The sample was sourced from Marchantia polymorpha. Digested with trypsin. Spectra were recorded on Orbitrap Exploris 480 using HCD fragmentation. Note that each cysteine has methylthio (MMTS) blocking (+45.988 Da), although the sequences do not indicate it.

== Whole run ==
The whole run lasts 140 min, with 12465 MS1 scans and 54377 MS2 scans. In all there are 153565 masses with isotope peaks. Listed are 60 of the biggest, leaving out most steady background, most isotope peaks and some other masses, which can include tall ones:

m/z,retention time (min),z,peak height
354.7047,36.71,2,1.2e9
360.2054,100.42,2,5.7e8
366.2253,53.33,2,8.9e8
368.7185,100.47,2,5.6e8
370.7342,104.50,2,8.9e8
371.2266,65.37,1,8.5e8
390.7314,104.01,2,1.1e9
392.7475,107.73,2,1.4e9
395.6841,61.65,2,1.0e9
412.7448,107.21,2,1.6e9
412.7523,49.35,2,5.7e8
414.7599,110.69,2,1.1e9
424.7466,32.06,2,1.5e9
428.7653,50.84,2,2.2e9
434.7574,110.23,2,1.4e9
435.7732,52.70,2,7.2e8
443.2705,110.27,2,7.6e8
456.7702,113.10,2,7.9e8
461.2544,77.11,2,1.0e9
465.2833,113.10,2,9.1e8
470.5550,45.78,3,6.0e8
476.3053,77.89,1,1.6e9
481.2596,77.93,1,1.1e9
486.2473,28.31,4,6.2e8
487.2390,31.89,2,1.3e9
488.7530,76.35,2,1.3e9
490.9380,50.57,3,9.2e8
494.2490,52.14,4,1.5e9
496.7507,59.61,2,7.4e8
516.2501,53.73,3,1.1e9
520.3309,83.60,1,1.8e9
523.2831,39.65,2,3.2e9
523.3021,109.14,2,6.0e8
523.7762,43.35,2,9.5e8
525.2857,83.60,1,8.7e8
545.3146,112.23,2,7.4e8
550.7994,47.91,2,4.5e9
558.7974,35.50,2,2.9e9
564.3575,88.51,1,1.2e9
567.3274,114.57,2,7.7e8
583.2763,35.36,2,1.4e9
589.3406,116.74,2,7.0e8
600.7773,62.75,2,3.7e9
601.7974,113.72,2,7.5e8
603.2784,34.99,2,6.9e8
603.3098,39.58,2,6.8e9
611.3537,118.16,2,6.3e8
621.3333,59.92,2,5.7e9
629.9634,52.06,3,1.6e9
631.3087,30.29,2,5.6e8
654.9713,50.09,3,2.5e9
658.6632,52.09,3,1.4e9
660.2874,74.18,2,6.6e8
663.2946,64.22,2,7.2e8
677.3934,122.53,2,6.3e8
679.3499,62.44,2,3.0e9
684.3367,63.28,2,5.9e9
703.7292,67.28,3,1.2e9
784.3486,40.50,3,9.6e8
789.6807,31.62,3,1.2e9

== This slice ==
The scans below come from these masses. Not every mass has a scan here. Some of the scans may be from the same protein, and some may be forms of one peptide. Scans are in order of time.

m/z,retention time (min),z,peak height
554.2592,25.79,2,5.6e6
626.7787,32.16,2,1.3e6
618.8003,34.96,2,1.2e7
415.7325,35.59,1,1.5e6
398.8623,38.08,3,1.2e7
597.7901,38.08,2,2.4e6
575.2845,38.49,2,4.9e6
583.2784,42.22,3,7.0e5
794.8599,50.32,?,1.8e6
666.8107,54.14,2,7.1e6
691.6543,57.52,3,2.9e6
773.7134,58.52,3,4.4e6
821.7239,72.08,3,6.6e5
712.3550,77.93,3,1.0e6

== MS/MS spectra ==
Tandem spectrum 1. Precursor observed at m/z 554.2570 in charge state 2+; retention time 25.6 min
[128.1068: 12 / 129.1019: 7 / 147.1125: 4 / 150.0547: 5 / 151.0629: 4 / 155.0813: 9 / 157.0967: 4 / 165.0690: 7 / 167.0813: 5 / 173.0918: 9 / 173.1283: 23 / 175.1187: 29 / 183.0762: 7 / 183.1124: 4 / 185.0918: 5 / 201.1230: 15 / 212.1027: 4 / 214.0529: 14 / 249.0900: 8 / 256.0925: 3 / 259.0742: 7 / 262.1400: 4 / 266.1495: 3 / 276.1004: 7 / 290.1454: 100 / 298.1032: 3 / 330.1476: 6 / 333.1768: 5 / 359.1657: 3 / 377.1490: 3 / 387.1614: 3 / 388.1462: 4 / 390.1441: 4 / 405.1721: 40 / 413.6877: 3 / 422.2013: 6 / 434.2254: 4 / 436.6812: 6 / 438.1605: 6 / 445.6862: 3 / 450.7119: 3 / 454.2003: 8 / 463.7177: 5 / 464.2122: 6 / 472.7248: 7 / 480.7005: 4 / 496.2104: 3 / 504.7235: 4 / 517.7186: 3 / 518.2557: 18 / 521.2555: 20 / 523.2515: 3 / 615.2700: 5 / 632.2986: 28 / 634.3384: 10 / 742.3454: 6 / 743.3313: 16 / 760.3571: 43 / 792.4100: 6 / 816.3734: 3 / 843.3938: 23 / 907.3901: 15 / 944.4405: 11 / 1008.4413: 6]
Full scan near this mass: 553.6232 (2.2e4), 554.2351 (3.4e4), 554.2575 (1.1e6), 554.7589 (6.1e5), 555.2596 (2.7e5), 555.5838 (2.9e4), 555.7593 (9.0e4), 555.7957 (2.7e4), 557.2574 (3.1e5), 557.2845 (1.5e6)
Sequence: EADGTISTADK
Confidence: strong
Other possibilities: nothing close
From: Uncharacterized protein (MARPO_0081s0068, A0A2R6WKH0)
Peaks accounted for: 129.1019 (y1-H2O), 147.1125 (y1), 173.0918 (a2), 183.0762 (b2-H2O), 262.1400 (y2), 298.1032 (b3-H2O), 333.1768 (y3), 434.2254 (y4), 521.2555 (y5), 634.3384 (y6), 792.4100 (y8)

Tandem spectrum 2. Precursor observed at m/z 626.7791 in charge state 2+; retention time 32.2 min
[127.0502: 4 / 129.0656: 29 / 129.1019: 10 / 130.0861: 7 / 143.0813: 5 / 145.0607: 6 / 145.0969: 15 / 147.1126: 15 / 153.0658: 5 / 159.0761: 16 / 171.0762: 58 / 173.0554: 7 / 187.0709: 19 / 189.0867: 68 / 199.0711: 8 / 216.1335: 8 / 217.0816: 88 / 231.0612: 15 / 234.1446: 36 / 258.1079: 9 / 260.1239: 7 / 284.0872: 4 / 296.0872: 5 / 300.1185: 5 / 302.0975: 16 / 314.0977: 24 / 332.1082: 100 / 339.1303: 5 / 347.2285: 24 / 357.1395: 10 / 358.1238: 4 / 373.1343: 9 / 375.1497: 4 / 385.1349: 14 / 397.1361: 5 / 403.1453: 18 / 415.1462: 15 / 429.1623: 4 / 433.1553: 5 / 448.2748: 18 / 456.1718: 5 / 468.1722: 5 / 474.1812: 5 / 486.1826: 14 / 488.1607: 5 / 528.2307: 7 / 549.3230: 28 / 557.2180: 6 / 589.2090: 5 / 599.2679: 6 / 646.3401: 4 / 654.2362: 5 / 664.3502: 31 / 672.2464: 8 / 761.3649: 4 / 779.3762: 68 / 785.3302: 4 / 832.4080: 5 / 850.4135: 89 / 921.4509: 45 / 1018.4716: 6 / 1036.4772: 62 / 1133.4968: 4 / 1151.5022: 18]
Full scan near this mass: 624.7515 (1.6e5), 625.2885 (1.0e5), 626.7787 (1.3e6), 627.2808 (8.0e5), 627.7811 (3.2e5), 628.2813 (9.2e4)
Sequence: TDDAADDTTLSK
Confidence: very strong
Other possibilities: nothing close
From: Uncharacterized protein (MARPO_0081s0068, A0A2R6WKH0)
Peaks accounted for: 129.1019 (y1-H2O), 130.0861 (y1-NH3), 143.0813 (AA internal), 147.1126 (y1), 159.0761 (DA-CO internal), 187.0709 (DA internal), 189.0867 (a2), 199.0711 (b2-H2O), 216.1335 (y2-H2O), 217.0816 (b2), 231.0612 (DD internal), 234.1446 (y2), 258.1079 (DAA internal), 302.0975 (DDA internal), 314.0977 (b3-H2O), 332.1082 (b3), 347.2285 (y3), 373.1343 (DDAA internal), 375.1497 (a4), 385.1349 (b4-H2O), 403.1453 (b4), 433.1553 (DDTT internal), 448.2748 (y4), 456.1718 (b5-H2O), 474.1812 (b5), 549.3230 (y5), 589.2090 (b6), 646.3401 (y6-H2O), 664.3502 (y6), 761.3649 (y7-H2O), 779.3762 (y7), 832.4080 (y8-H2O), 850.4135 (y8), 921.4509 (y9), 1018.4716 (y10-H2O), 1036.4772 (y10), 1133.4968 (y11-H2O), 1151.5022 (y11)

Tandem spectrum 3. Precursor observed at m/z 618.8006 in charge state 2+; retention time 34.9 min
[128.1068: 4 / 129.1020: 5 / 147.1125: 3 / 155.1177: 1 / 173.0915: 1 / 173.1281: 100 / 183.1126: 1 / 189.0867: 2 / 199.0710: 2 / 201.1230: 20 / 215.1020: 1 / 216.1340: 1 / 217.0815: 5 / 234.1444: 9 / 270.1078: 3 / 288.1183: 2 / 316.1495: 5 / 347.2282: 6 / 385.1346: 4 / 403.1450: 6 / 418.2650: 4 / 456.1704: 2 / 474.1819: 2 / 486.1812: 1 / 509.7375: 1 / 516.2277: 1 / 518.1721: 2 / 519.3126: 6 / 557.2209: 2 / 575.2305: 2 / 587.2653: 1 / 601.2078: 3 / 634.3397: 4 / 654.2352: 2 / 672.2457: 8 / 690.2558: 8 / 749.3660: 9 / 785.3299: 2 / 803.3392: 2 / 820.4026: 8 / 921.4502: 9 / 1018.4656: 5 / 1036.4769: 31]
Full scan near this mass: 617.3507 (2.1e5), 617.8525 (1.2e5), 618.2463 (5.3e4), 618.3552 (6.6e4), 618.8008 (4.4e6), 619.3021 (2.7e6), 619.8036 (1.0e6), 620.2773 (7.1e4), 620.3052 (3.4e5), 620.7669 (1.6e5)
Sequence: TVDTADDTAISK
Confidence: very strong
Other possibilities: nothing close
From: Uncharacterized protein (MARPO_0081s0068, A0A2R6WKH0)
Peaks accounted for: 129.1020 (y1-H2O), 147.1125 (y1), 173.0915 (TA internal), 173.1281 (a2), 183.1126 (b2-H2O), 189.0867 (DT-CO internal), 199.0710 (DT-H2O internal), 201.1230 (b2), 215.1020 (VD internal), 216.1340 (y2-H2O), 217.0815 (DT internal), 234.1444 (y2), 270.1078 (DTA-H2O internal), 288.1183 (DTA internal), 316.1495 (b3), 347.2282 (y3), 403.1450 (DTAD internal), 418.2650 (y4), 509.7375 (y10-H2O(2+)), 519.3126 (y5), 634.3397 (y6), 749.3660 (y7), 820.4026 (y8), 921.4502 (y9), 1018.4656 (y10-H2O), 1036.4769 (y10)

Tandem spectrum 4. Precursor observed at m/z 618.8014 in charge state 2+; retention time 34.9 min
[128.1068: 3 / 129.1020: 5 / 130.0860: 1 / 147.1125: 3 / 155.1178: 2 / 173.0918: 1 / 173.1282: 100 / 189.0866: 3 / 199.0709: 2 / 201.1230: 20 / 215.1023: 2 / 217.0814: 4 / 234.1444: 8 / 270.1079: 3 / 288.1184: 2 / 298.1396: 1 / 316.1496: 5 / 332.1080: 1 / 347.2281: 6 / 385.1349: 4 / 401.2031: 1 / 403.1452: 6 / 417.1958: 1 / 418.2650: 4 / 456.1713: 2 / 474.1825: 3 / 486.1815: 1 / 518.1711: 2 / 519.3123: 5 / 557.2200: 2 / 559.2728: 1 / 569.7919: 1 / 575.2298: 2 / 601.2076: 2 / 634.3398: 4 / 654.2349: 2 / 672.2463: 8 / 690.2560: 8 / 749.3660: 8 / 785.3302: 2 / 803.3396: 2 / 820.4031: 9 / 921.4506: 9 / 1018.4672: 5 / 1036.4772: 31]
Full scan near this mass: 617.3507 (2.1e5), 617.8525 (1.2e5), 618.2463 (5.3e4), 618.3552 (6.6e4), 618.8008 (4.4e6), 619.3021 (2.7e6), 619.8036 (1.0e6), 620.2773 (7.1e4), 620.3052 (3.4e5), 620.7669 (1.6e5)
The same precursor as scan 3 and at about the same time. The peaks in common include scan 3's y3, y4, y5, y6, y7, y8, y9 and y10.
Sequence: TVDTADDTAISK
Confidence: very strong
Other possibilities: nothing close
From: Uncharacterized protein (MARPO_0081s0068, A0A2R6WKH0)
Peaks accounted for: 129.1020 (y1-H2O), 130.0860 (y1-NH3), 147.1125 (y1), 173.0918 (TA internal), 173.1282 (a2), 189.0866 (DT-CO internal), 199.0709 (DT-H2O internal), 201.1230 (b2), 215.1023 (VD internal), 217.0814 (DT internal), 234.1444 (y2), 270.1079 (DTA-H2O internal), 288.1184 (DTA internal), 298.1396 (b3-H2O), 316.1496 (b3), 332.1080 (DDT internal), 347.2281 (y3), 401.2031 (DTAI internal), 403.1452 (DTAD internal), 417.1958 (b4), 418.2650 (y4), 519.3123 (y5), 559.2728 (y11-H2O(2+)), 634.3398 (y6), 749.3660 (y7), 820.4031 (y8), 921.4506 (y9), 1018.4672 (y10-H2O), 1036.4772 (y10)

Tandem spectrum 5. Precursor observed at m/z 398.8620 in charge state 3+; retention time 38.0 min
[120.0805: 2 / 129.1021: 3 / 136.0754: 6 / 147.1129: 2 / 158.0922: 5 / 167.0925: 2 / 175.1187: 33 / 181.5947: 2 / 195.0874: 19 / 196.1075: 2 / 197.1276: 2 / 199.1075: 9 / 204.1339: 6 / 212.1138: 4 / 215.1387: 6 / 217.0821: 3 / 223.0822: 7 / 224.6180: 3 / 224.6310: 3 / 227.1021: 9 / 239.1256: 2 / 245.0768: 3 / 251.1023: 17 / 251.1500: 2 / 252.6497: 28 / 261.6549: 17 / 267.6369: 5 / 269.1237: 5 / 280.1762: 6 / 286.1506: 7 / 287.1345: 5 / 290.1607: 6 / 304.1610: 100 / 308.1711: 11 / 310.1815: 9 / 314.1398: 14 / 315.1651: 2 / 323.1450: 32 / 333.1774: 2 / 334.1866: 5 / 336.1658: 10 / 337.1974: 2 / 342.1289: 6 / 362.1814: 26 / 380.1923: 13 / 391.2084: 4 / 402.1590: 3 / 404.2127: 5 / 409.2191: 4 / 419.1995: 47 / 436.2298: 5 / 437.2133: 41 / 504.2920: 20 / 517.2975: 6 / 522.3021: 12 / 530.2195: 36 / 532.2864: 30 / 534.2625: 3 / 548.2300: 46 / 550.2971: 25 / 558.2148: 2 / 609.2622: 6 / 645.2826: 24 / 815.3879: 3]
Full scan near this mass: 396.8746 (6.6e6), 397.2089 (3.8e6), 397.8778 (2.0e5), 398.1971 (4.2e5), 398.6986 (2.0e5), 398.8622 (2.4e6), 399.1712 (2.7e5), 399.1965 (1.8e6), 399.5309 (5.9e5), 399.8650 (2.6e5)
Sequence: EIHGLPEDER
Confidence: very strong
Other possibilities: nothing close
From: Uncharacterized protein (MARPO_0081s0068, A0A2R6WKH0)
Peaks accounted for: 158.0922 (y1-NH3), 167.0925 (HG-CO internal), 175.1187 (y1), 181.5947 (b3-H2O(2+)), 195.0874 (HG internal), 199.1075 (PE-CO internal), 215.1387 (a2), 217.0821 (ED-CO internal), 227.1021 (PE internal), 245.0768 (ED internal), 251.1500 (IH internal), 286.1506 (y2-H2O), 287.1345 (y2-NH3), 304.1610 (y2), 308.1711 (IHG internal), 314.1398 (y5-H2O(2+)), 323.1450 (y5(2+)), 342.1289 (PED internal), 362.1814 (b3-H2O), 380.1923 (b3), 402.1590 (y3-NH3), 409.2191 (a4), 419.1995 (b4-H2O), 437.2133 (b4), 522.3021 (a5), 530.2195 (y4-H2O), 532.2864 (b5-H2O), 548.2300 (y4), 550.2971 (b5), 645.2826 (y5), 815.3879 (y7)

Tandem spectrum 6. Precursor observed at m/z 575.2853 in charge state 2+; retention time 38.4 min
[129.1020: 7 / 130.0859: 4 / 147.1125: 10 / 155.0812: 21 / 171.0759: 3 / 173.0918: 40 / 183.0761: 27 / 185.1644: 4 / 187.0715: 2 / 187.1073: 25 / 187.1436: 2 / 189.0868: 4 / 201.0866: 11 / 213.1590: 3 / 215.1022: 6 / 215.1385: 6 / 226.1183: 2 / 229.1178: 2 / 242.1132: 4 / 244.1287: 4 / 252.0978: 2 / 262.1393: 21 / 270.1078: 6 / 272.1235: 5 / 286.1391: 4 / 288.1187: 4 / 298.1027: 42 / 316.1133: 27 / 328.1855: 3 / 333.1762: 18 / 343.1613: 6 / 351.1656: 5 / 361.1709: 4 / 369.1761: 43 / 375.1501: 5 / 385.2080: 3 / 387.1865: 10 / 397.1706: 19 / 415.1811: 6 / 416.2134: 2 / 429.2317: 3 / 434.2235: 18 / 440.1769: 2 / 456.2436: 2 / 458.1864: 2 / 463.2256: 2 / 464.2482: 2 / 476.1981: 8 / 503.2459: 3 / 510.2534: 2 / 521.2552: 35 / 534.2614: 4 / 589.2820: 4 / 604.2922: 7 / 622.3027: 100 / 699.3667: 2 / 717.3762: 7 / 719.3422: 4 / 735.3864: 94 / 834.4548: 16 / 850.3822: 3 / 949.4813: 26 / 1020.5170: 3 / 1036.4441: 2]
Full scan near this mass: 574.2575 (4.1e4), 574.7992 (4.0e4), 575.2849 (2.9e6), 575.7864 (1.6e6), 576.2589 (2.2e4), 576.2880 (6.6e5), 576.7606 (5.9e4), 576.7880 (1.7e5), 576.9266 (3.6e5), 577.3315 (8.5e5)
Sequence: EADVITSTADK
Confidence: very strong
Other possibilities: nothing close
From: Uncharacterized protein (MARPO_0081s0068, A0A2R6WKH0)
Peaks accounted for: 129.1020 (y1-H2O), 130.0859 (y1-NH3), 147.1125 (y1), 171.0759 (TS-H2O internal), 173.0918 (a2), 183.0761 (b2-H2O), 185.1644 (VI-CO internal), 187.0715 (AD internal), 187.1073 (DV-CO internal), 187.1436 (IT-CO internal), 189.0868 (TS internal), 201.0866 (b2), 213.1590 (VI internal), 215.1022 (DV internal), 215.1385 (IT internal), 244.1287 (y2-H2O), 262.1393 (y2), 286.1391 (ADV internal), 288.1187 (a3), 298.1027 (b3-H2O), 316.1133 (b3), 328.1855 (DVI internal), 333.1762 (y3), 361.1709 (TSTA internal), 375.1501 (STAD internal), 387.1865 (a4), 397.1706 (b4-H2O), 415.1811 (b4), 416.2134 (y4-H2O), 429.2317 (DVIT internal), 434.2235 (y4), 503.2459 (y5-H2O), 510.2534 (b5-H2O), 521.2552 (y5), 604.2922 (y6-H2O), 622.3027 (y6), 717.3762 (y7-H2O), 735.3864 (y7), 834.4548 (y8), 949.4813 (y9), 1020.5170 (y10)

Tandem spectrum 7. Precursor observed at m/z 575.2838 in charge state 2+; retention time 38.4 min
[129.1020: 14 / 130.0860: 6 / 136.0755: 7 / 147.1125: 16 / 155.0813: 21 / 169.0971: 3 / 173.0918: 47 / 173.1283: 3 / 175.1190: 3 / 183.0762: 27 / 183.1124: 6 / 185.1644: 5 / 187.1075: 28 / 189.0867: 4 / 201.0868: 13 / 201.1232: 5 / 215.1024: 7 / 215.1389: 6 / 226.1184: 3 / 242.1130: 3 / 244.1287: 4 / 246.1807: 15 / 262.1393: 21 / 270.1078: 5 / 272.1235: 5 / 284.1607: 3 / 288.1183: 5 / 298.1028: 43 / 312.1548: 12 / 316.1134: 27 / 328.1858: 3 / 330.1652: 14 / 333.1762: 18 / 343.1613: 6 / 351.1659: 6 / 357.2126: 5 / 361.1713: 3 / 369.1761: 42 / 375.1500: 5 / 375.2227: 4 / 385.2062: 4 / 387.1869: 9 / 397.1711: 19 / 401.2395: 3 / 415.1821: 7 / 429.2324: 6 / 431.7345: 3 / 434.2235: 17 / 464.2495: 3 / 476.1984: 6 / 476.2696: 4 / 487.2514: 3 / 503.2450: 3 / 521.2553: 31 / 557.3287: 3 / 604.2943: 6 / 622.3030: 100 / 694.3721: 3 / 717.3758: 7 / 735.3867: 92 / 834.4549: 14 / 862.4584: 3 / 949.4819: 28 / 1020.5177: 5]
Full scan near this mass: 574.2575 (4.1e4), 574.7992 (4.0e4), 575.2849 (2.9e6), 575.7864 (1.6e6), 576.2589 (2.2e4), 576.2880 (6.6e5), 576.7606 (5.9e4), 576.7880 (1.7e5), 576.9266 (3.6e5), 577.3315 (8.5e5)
Same precursor as scan 6 and at about the same time. The peaks in common include that scan's y3, y4, y5, y6, y7, y8, y9 and y10.
Sequence: EADVITSTADK
Confidence: very strong
Other possibilities: nothing close
From: Uncharacterized protein (MARPO_0081s0068, A0A2R6WKH0)
Peaks accounted for: 129.1020 (y1-H2O), 130.0860 (y1-NH3), 147.1125 (y1), 173.0918 (a2), 183.0762 (b2-H2O), 187.1075 (DV-CO internal), 189.0867 (TS internal), 201.0868 (b2), 215.1024 (DV internal), 215.1389 (IT internal), 244.1287 (y2-H2O), 262.1393 (y2), 288.1183 (a3), 298.1028 (b3-H2O), 316.1134 (b3), 328.1858 (DVI internal), 333.1762 (y3), 361.1713 (TSTA internal), 375.1500 (STAD internal), 387.1869 (a4), 397.1711 (b4-H2O), 401.2395 (VITS internal), 415.1821 (b4), 429.2324 (DVIT internal), 434.2235 (y4), 503.2450 (y5-H2O), 521.2553 (y5), 604.2943 (y6-H2O), 622.3030 (y6), 717.3758 (y7-H2O), 735.3867 (y7), 834.4549 (y8), 949.4819 (y9), 1020.5177 (y10)

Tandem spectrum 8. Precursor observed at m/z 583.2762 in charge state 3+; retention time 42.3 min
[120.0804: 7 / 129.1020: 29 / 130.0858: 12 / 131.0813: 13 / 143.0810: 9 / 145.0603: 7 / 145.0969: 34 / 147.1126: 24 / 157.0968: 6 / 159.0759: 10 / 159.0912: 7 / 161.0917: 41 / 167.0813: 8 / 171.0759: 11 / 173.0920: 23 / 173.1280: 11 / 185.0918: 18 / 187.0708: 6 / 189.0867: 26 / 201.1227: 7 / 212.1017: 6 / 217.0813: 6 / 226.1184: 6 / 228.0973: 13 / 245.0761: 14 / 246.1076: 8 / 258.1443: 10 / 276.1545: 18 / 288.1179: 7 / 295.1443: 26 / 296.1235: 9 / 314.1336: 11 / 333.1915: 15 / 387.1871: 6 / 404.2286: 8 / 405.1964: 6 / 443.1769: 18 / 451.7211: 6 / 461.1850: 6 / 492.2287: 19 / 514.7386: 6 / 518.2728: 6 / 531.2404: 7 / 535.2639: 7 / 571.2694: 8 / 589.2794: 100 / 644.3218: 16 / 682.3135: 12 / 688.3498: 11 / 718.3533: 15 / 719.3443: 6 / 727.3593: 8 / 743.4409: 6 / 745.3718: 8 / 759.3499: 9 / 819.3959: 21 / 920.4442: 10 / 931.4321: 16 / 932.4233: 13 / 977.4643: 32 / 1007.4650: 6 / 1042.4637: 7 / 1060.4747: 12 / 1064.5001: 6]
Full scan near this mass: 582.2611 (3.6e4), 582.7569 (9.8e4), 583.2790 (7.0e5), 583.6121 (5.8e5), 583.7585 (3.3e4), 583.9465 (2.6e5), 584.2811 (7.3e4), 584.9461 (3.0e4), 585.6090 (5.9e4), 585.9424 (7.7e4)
Sequence: TADKDLTADEVPSEEK
Confidence: very strong
Other possibilities: nothing close
From: Uncharacterized protein (MARPO_0081s0068, A0A2R6WKH0)
Peaks accounted for: 129.1020 (y1-H2O), 130.0858 (y1-NH3), 145.0969 (a2), 147.1126 (y1), 157.0968 (PS-CO internal), 159.0759 (AD-CO internal), 167.0813 (PS-H2O internal), 173.0920 (b2), 185.0918 (PS internal), 187.0708 (AD internal), 189.0867 (SE-CO internal), 217.0813 (SE internal), 245.0761 (DE internal), 258.1443 (y2-H2O), 276.1545 (y2), 288.1179 (b3), 295.1443 (y5(2+)), 296.1235 (PSE-H2O internal), 314.1336 (PSE internal), 387.1871 (y3-H2O), 405.1964 (y3), 443.1769 (PSEE internal), 492.2287 (y4), 531.2404 (b5), 571.2694 (y5-H2O), 589.2794 (y5), 644.3218 (b6), 688.3498 (y6), 727.3593 (b7-H2O), 745.3718 (b7), 931.4321 (b9), 932.4233 (y8), 1042.4637 (b10-H2O), 1060.4747 (b10)

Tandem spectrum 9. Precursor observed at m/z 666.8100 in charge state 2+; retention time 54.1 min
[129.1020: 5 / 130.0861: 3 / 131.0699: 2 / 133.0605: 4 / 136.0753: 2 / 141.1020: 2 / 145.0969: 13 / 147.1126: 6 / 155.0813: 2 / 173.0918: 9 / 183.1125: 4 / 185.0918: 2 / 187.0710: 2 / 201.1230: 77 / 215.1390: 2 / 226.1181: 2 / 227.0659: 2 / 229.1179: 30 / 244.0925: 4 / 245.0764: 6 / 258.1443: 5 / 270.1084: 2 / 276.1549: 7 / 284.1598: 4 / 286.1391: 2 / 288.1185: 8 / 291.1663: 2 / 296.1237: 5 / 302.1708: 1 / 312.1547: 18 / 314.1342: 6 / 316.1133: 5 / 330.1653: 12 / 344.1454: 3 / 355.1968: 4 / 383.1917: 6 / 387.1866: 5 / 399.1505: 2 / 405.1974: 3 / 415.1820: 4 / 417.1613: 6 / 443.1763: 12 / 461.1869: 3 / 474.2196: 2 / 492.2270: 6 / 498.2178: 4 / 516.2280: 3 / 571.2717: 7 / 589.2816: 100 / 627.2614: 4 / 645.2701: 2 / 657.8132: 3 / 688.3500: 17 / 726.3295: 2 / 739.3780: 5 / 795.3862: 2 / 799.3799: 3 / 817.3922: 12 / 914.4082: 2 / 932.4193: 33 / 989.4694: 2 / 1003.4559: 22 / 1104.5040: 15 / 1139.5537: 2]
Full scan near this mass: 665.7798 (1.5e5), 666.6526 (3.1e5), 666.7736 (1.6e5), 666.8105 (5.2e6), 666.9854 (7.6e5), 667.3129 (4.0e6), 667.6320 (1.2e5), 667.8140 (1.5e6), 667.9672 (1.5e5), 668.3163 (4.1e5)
Relative to scan 8, the neutral mass is about 415.20 Da lighter. The peaks in common include scan 8's y1, y2, y3, y4, y5, y6 and y8. Shifted by that mass: that scan's b6 to 229.1179 (b2 here), b7 to 330.1653 (b3 here), b9 to 516.2280 (b5 here), b10 to 645.2701 (b6 here).
Sequence: DLTADEVPSEEK
Confidence: very strong
Other possibilities: nothing close
From: Uncharacterized protein (MARPO_0081s0068, A0A2R6WKH0)
Peaks accounted for: 129.1020 (y1-H2O), 130.0861 (y1-NH3), 145.0969 (TA-CO internal), 147.1126 (y1), 155.0813 (TA-H2O internal), 173.0918 (TA internal), 185.0918 (PS internal), 187.0710 (AD internal), 201.1230 (a2), 215.1390 (LT internal), 227.0659 (DE-H2O internal), 229.1179 (b2), 245.0764 (DE internal), 258.1443 (y2-H2O), 270.1084 (TAD-H2O internal), 276.1549 (y2), 284.1598 (VPS internal), 288.1185 (TAD internal), 296.1237 (PSE-H2O internal), 302.1708 (a3), 312.1547 (b3-H2O), 314.1342 (PSE internal), 316.1133 (ADE internal), 330.1653 (b3), 344.1454 (DEV internal), 383.1917 (b4-H2O), 387.1866 (y3-H2O), 405.1974 (y3), 415.1820 (ADEV internal), 417.1613 (TADE internal), 443.1763 (PSEE internal), 474.2196 (y4-H2O), 492.2270 (y4), 498.2178 (b5-H2O), 516.2280 (b5), 571.2717 (y5-H2O), 589.2816 (y5), 627.2614 (b6-H2O), 645.2701 (b6), 688.3500 (y6), 726.3295 (b7-H2O), 799.3799 (y7-H2O), 817.3922 (y7), 914.4082 (y8-H2O), 932.4193 (y8), 1003.4559 (y9), 1104.5040 (y10)

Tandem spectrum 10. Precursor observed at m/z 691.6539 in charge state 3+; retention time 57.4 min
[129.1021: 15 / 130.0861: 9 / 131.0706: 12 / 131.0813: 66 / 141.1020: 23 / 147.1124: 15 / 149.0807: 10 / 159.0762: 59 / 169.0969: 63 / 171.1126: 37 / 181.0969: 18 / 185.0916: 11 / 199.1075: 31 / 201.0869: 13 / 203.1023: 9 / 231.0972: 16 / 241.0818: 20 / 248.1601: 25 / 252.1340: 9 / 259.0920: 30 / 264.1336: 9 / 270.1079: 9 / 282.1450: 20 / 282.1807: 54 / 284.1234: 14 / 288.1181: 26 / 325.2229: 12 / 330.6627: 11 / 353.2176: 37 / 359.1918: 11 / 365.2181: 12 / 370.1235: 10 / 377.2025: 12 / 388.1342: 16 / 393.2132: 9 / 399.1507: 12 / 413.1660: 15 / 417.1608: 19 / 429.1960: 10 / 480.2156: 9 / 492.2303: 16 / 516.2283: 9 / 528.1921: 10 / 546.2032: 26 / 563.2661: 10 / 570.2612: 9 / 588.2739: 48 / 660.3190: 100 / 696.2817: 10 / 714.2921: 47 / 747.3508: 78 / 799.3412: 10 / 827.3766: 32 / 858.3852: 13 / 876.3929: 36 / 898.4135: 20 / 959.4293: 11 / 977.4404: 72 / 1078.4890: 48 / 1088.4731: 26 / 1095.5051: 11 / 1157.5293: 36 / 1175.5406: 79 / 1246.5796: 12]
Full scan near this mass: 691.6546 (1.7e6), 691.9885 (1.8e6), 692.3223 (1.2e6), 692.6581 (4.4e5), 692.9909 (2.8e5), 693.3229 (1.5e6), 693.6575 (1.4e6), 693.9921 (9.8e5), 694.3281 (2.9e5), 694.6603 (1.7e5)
Sequence: SAEEEPALAPTTESPADETK
Confidence: very strong
Other possibilities: nothing close
From: Uncharacterized protein (MARPO_0081s0068, A0A2R6WKH0)
Peaks accounted for: 129.1021 (y1-H2O), 130.0861 (y1-NH3), 131.0813 (a2), 141.1020 (PA-CO internal), 147.1124 (y1), 159.0762 (b2), 169.0969 (PA internal), 171.1126 (PT-CO internal), 181.0969 (PT-H2O internal), 185.0916 (SP internal), 199.1075 (PT internal), 201.0869 (AE internal), 203.1023 (TT internal), 231.0972 (TE internal), 241.0818 (EE-H2O internal), 248.1601 (y2), 259.0920 (EE internal), 270.1079 (b3-H2O), 282.1807 (PAL internal), 284.1234 (PAD internal), 288.1181 (b3), 330.6627 (y6(2+)), 353.2176 (PALA internal), 359.1918 (y3-H2O), 370.1235 (EEE-H2O internal), 377.2025 (y3), 388.1342 (EEE internal), 399.1507 (b4-H2O), 413.1660 (PADE internal), 417.1608 (b4), 429.1960 (PTTE internal), 480.2156 (y9-H2O(2+)), 492.2303 (y4), 516.2283 (PTTES internal), 528.1921 (b5-H2O), 546.2032 (b5), 563.2661 (y5), 588.2739 (y11(2+)), 660.3190 (y6), 696.2817 (b7-H2O), 714.2921 (b7), 747.3508 (y7), 827.3766 (b8), 858.3852 (y8-H2O), 876.3929 (y8), 898.4135 (b9), 959.4293 (y9-H2O), 977.4404 (y9), 1078.4890 (y10), 1157.5293 (y11-H2O), 1175.5406 (y11), 1246.5796 (y12)

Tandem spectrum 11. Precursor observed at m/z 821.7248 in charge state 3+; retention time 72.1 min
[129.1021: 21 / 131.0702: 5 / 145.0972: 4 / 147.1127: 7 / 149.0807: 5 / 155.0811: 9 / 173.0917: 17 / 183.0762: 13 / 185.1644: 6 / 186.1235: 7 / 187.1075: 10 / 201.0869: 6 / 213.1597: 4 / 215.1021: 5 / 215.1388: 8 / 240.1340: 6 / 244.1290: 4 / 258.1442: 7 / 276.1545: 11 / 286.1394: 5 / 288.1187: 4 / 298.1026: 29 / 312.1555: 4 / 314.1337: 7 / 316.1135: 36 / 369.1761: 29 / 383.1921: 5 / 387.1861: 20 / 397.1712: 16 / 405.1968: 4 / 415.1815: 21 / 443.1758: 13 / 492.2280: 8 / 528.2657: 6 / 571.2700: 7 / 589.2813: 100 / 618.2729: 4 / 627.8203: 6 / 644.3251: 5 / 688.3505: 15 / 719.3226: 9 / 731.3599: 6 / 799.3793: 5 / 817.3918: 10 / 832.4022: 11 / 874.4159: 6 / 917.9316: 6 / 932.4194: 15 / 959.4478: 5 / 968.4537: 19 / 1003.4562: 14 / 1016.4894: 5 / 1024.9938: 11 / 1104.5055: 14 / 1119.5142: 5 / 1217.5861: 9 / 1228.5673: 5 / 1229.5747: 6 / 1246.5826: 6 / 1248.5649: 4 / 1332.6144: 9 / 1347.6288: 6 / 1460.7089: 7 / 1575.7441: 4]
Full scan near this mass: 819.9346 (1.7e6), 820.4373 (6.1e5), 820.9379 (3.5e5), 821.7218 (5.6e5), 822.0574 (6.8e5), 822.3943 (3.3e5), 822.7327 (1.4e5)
Relative to scan 8, the neutral mass is about 715.35 Da heavier. Shared peaks include that scan's y1, y2, y3, y4, y5, y6 and y8. Moved by the same mass: scan 8's b3 to 1003.4562 (b10 here), b5 to 1246.5826 (b12 here), b7 to 1460.7089 (b14 here).
Sequence: EADVITSTADKDLTADEVPSEEK
Confidence: very strong
Other possibilities: nothing close
From: Uncharacterized protein (MARPO_0081s0068, A0A2R6WKH0)
Peaks accounted for: 129.1021 (y1-H2O), 147.1127 (y1), 173.0917 (a2), 183.0762 (b2-H2O), 185.1644 (VI-CO internal), 187.1075 (DV-CO internal), 201.0869 (b2), 213.1597 (VI internal), 215.1021 (DV internal), 215.1388 (IT internal), 244.1290 (DK internal), 258.1442 (y2-H2O), 276.1545 (y2), 286.1394 (y5-H2O(2+)), 288.1187 (a3), 298.1026 (b3-H2O), 314.1337 (PSE internal), 316.1135 (b3), 387.1861 (y3-H2O), 397.1712 (b4-H2O), 405.1968 (y3), 415.1815 (b4), 443.1758 (PSEE internal), 492.2280 (y4), 528.2657 (b5), 571.2700 (y5-H2O), 589.2813 (y5), 688.3505 (y6), 799.3793 (b8-H2O), 817.3918 (b8), 874.4159 (y16(2+)), 917.9316 (y17(2+)), 932.4194 (y8), 959.4478 (y18-H2O(2+)), 968.4537 (y18(2+)), 1003.4562 (b10), 1016.4894 (y19-NH3(2+)), 1024.9938 (y19(2+)), 1104.5055 (y10), 1217.5861 (y11), 1228.5673 (b12-H2O), 1229.5747 (b12-H2O+i), 1246.5826 (b12), 1332.6144 (y12), 1460.7089 (b14), 1575.7441 (y14)

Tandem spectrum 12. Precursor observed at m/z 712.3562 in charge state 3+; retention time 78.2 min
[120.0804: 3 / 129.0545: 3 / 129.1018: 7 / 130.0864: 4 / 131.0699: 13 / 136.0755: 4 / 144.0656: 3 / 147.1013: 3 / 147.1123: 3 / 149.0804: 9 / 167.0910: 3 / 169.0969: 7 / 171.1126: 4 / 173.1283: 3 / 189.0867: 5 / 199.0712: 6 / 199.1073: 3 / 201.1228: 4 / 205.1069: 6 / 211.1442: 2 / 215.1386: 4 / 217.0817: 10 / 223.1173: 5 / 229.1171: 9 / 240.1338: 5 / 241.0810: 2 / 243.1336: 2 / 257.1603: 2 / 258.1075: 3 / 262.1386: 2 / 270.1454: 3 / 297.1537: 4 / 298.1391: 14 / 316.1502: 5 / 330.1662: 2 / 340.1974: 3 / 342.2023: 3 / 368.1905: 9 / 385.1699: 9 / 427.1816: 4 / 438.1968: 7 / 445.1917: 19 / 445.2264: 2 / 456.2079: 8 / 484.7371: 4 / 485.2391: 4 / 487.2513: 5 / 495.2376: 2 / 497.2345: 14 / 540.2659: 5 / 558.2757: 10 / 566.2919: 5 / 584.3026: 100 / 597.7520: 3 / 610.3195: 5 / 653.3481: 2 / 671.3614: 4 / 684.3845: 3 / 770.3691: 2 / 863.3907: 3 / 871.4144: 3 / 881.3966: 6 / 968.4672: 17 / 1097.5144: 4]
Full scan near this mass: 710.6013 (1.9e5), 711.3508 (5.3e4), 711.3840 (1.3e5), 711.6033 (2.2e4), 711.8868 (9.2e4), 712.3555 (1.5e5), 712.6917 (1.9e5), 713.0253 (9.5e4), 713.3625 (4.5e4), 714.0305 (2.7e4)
Sequence: DTVEILPAAQEPTADPPQDK
Confidence: very strong
Other possibilities: nothing close
From: Uncharacterized protein (MARPO_0081s0068, A0A2R6WKH0)
Peaks accounted for: 129.1018 (y1-H2O), 130.0864 (y1-NH3), 147.1123 (y1), 169.0969 (PA internal), 171.1126 (PT-CO internal), 173.1283 (TV-CO internal), 189.0867 (a2), 199.0712 (b2-H2O), 199.1073 (PT internal), 201.1228 (TV internal), 211.1442 (LP internal), 215.1386 (EI-CO internal), 217.0817 (b2), 229.1171 (VE internal), 240.1338 (PAA internal), 243.1336 (EI internal), 258.1075 (QE internal), 262.1386 (y2), 270.1454 (PTA internal), 298.1391 (b3-H2O), 316.1502 (b3), 330.1662 (TVE internal), 342.2023 (VEI internal), 368.1905 (PAAQ internal), 385.1699 (PTAD internal), 427.1816 (b4-H2O), 438.1968 (DPPQ internal), 445.1917 (b4), 456.2079 (QEPT internal), 484.7371 (y9(2+)), 485.2391 (y9(2+)+i), 487.2513 (y4), 497.2345 (PAAQE internal), 540.2659 (b5-H2O), 558.2757 (b5), 566.2919 (y5-H2O), 584.3026 (y5), 653.3481 (b6-H2O), 671.3614 (b6), 770.3691 (y7), 871.4144 (y8), 968.4672 (y9), 1097.5144 (y10)

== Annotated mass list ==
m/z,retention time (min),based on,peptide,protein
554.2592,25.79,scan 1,EADGTISTADK,Uncharacterized protein (A0A2R6WKH0)
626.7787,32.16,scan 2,TDDAADDTTLSK,Uncharacterized protein (A0A2R6WKH0)
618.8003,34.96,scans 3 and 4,TVDTADDTAISK,Uncharacterized protein (A0A2R6WKH0)
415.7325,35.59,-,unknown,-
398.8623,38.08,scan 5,EIHGLPEDER,Uncharacterized protein (A0A2R6WKH0)
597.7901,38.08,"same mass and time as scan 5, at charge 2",EIHGLPEDER,Uncharacterized protein (A0A2R6WKH0)
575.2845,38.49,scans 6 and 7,EADVITSTADK,Uncharacterized protein (A0A2R6WKH0)
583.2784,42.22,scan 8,TADKDLTADEVPSEEK,Uncharacterized protein (A0A2R6WKH0)
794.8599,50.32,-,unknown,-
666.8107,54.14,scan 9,DLTADEVPSEEK,Uncharacterized protein (A0A2R6WKH0)
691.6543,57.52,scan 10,SAEEEPALAPTTESPADETK,Uncharacterized protein (A0A2R6WKH0)
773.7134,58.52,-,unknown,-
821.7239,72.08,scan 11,EADVITSTADKDLTADEVPSEEK,Uncharacterized protein (A0A2R6WKH0)
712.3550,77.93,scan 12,DTVEILPAAQEPTADPPQDK,Uncharacterized protein (A0A2R6WKH0)

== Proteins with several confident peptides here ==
- Scans 1, 2, 3, 4, 5, 6, 7, 8, 9, 10, 11 and 12: 10 peptides of Uncharacterized protein (MARPO_0081s0068, A0A2R6WKH0). These scans cover residues 5611-5620, 5675-5697, 5801-5812, 5901-5911, 5977-5996 and 6005-6036 of its 9934 residues.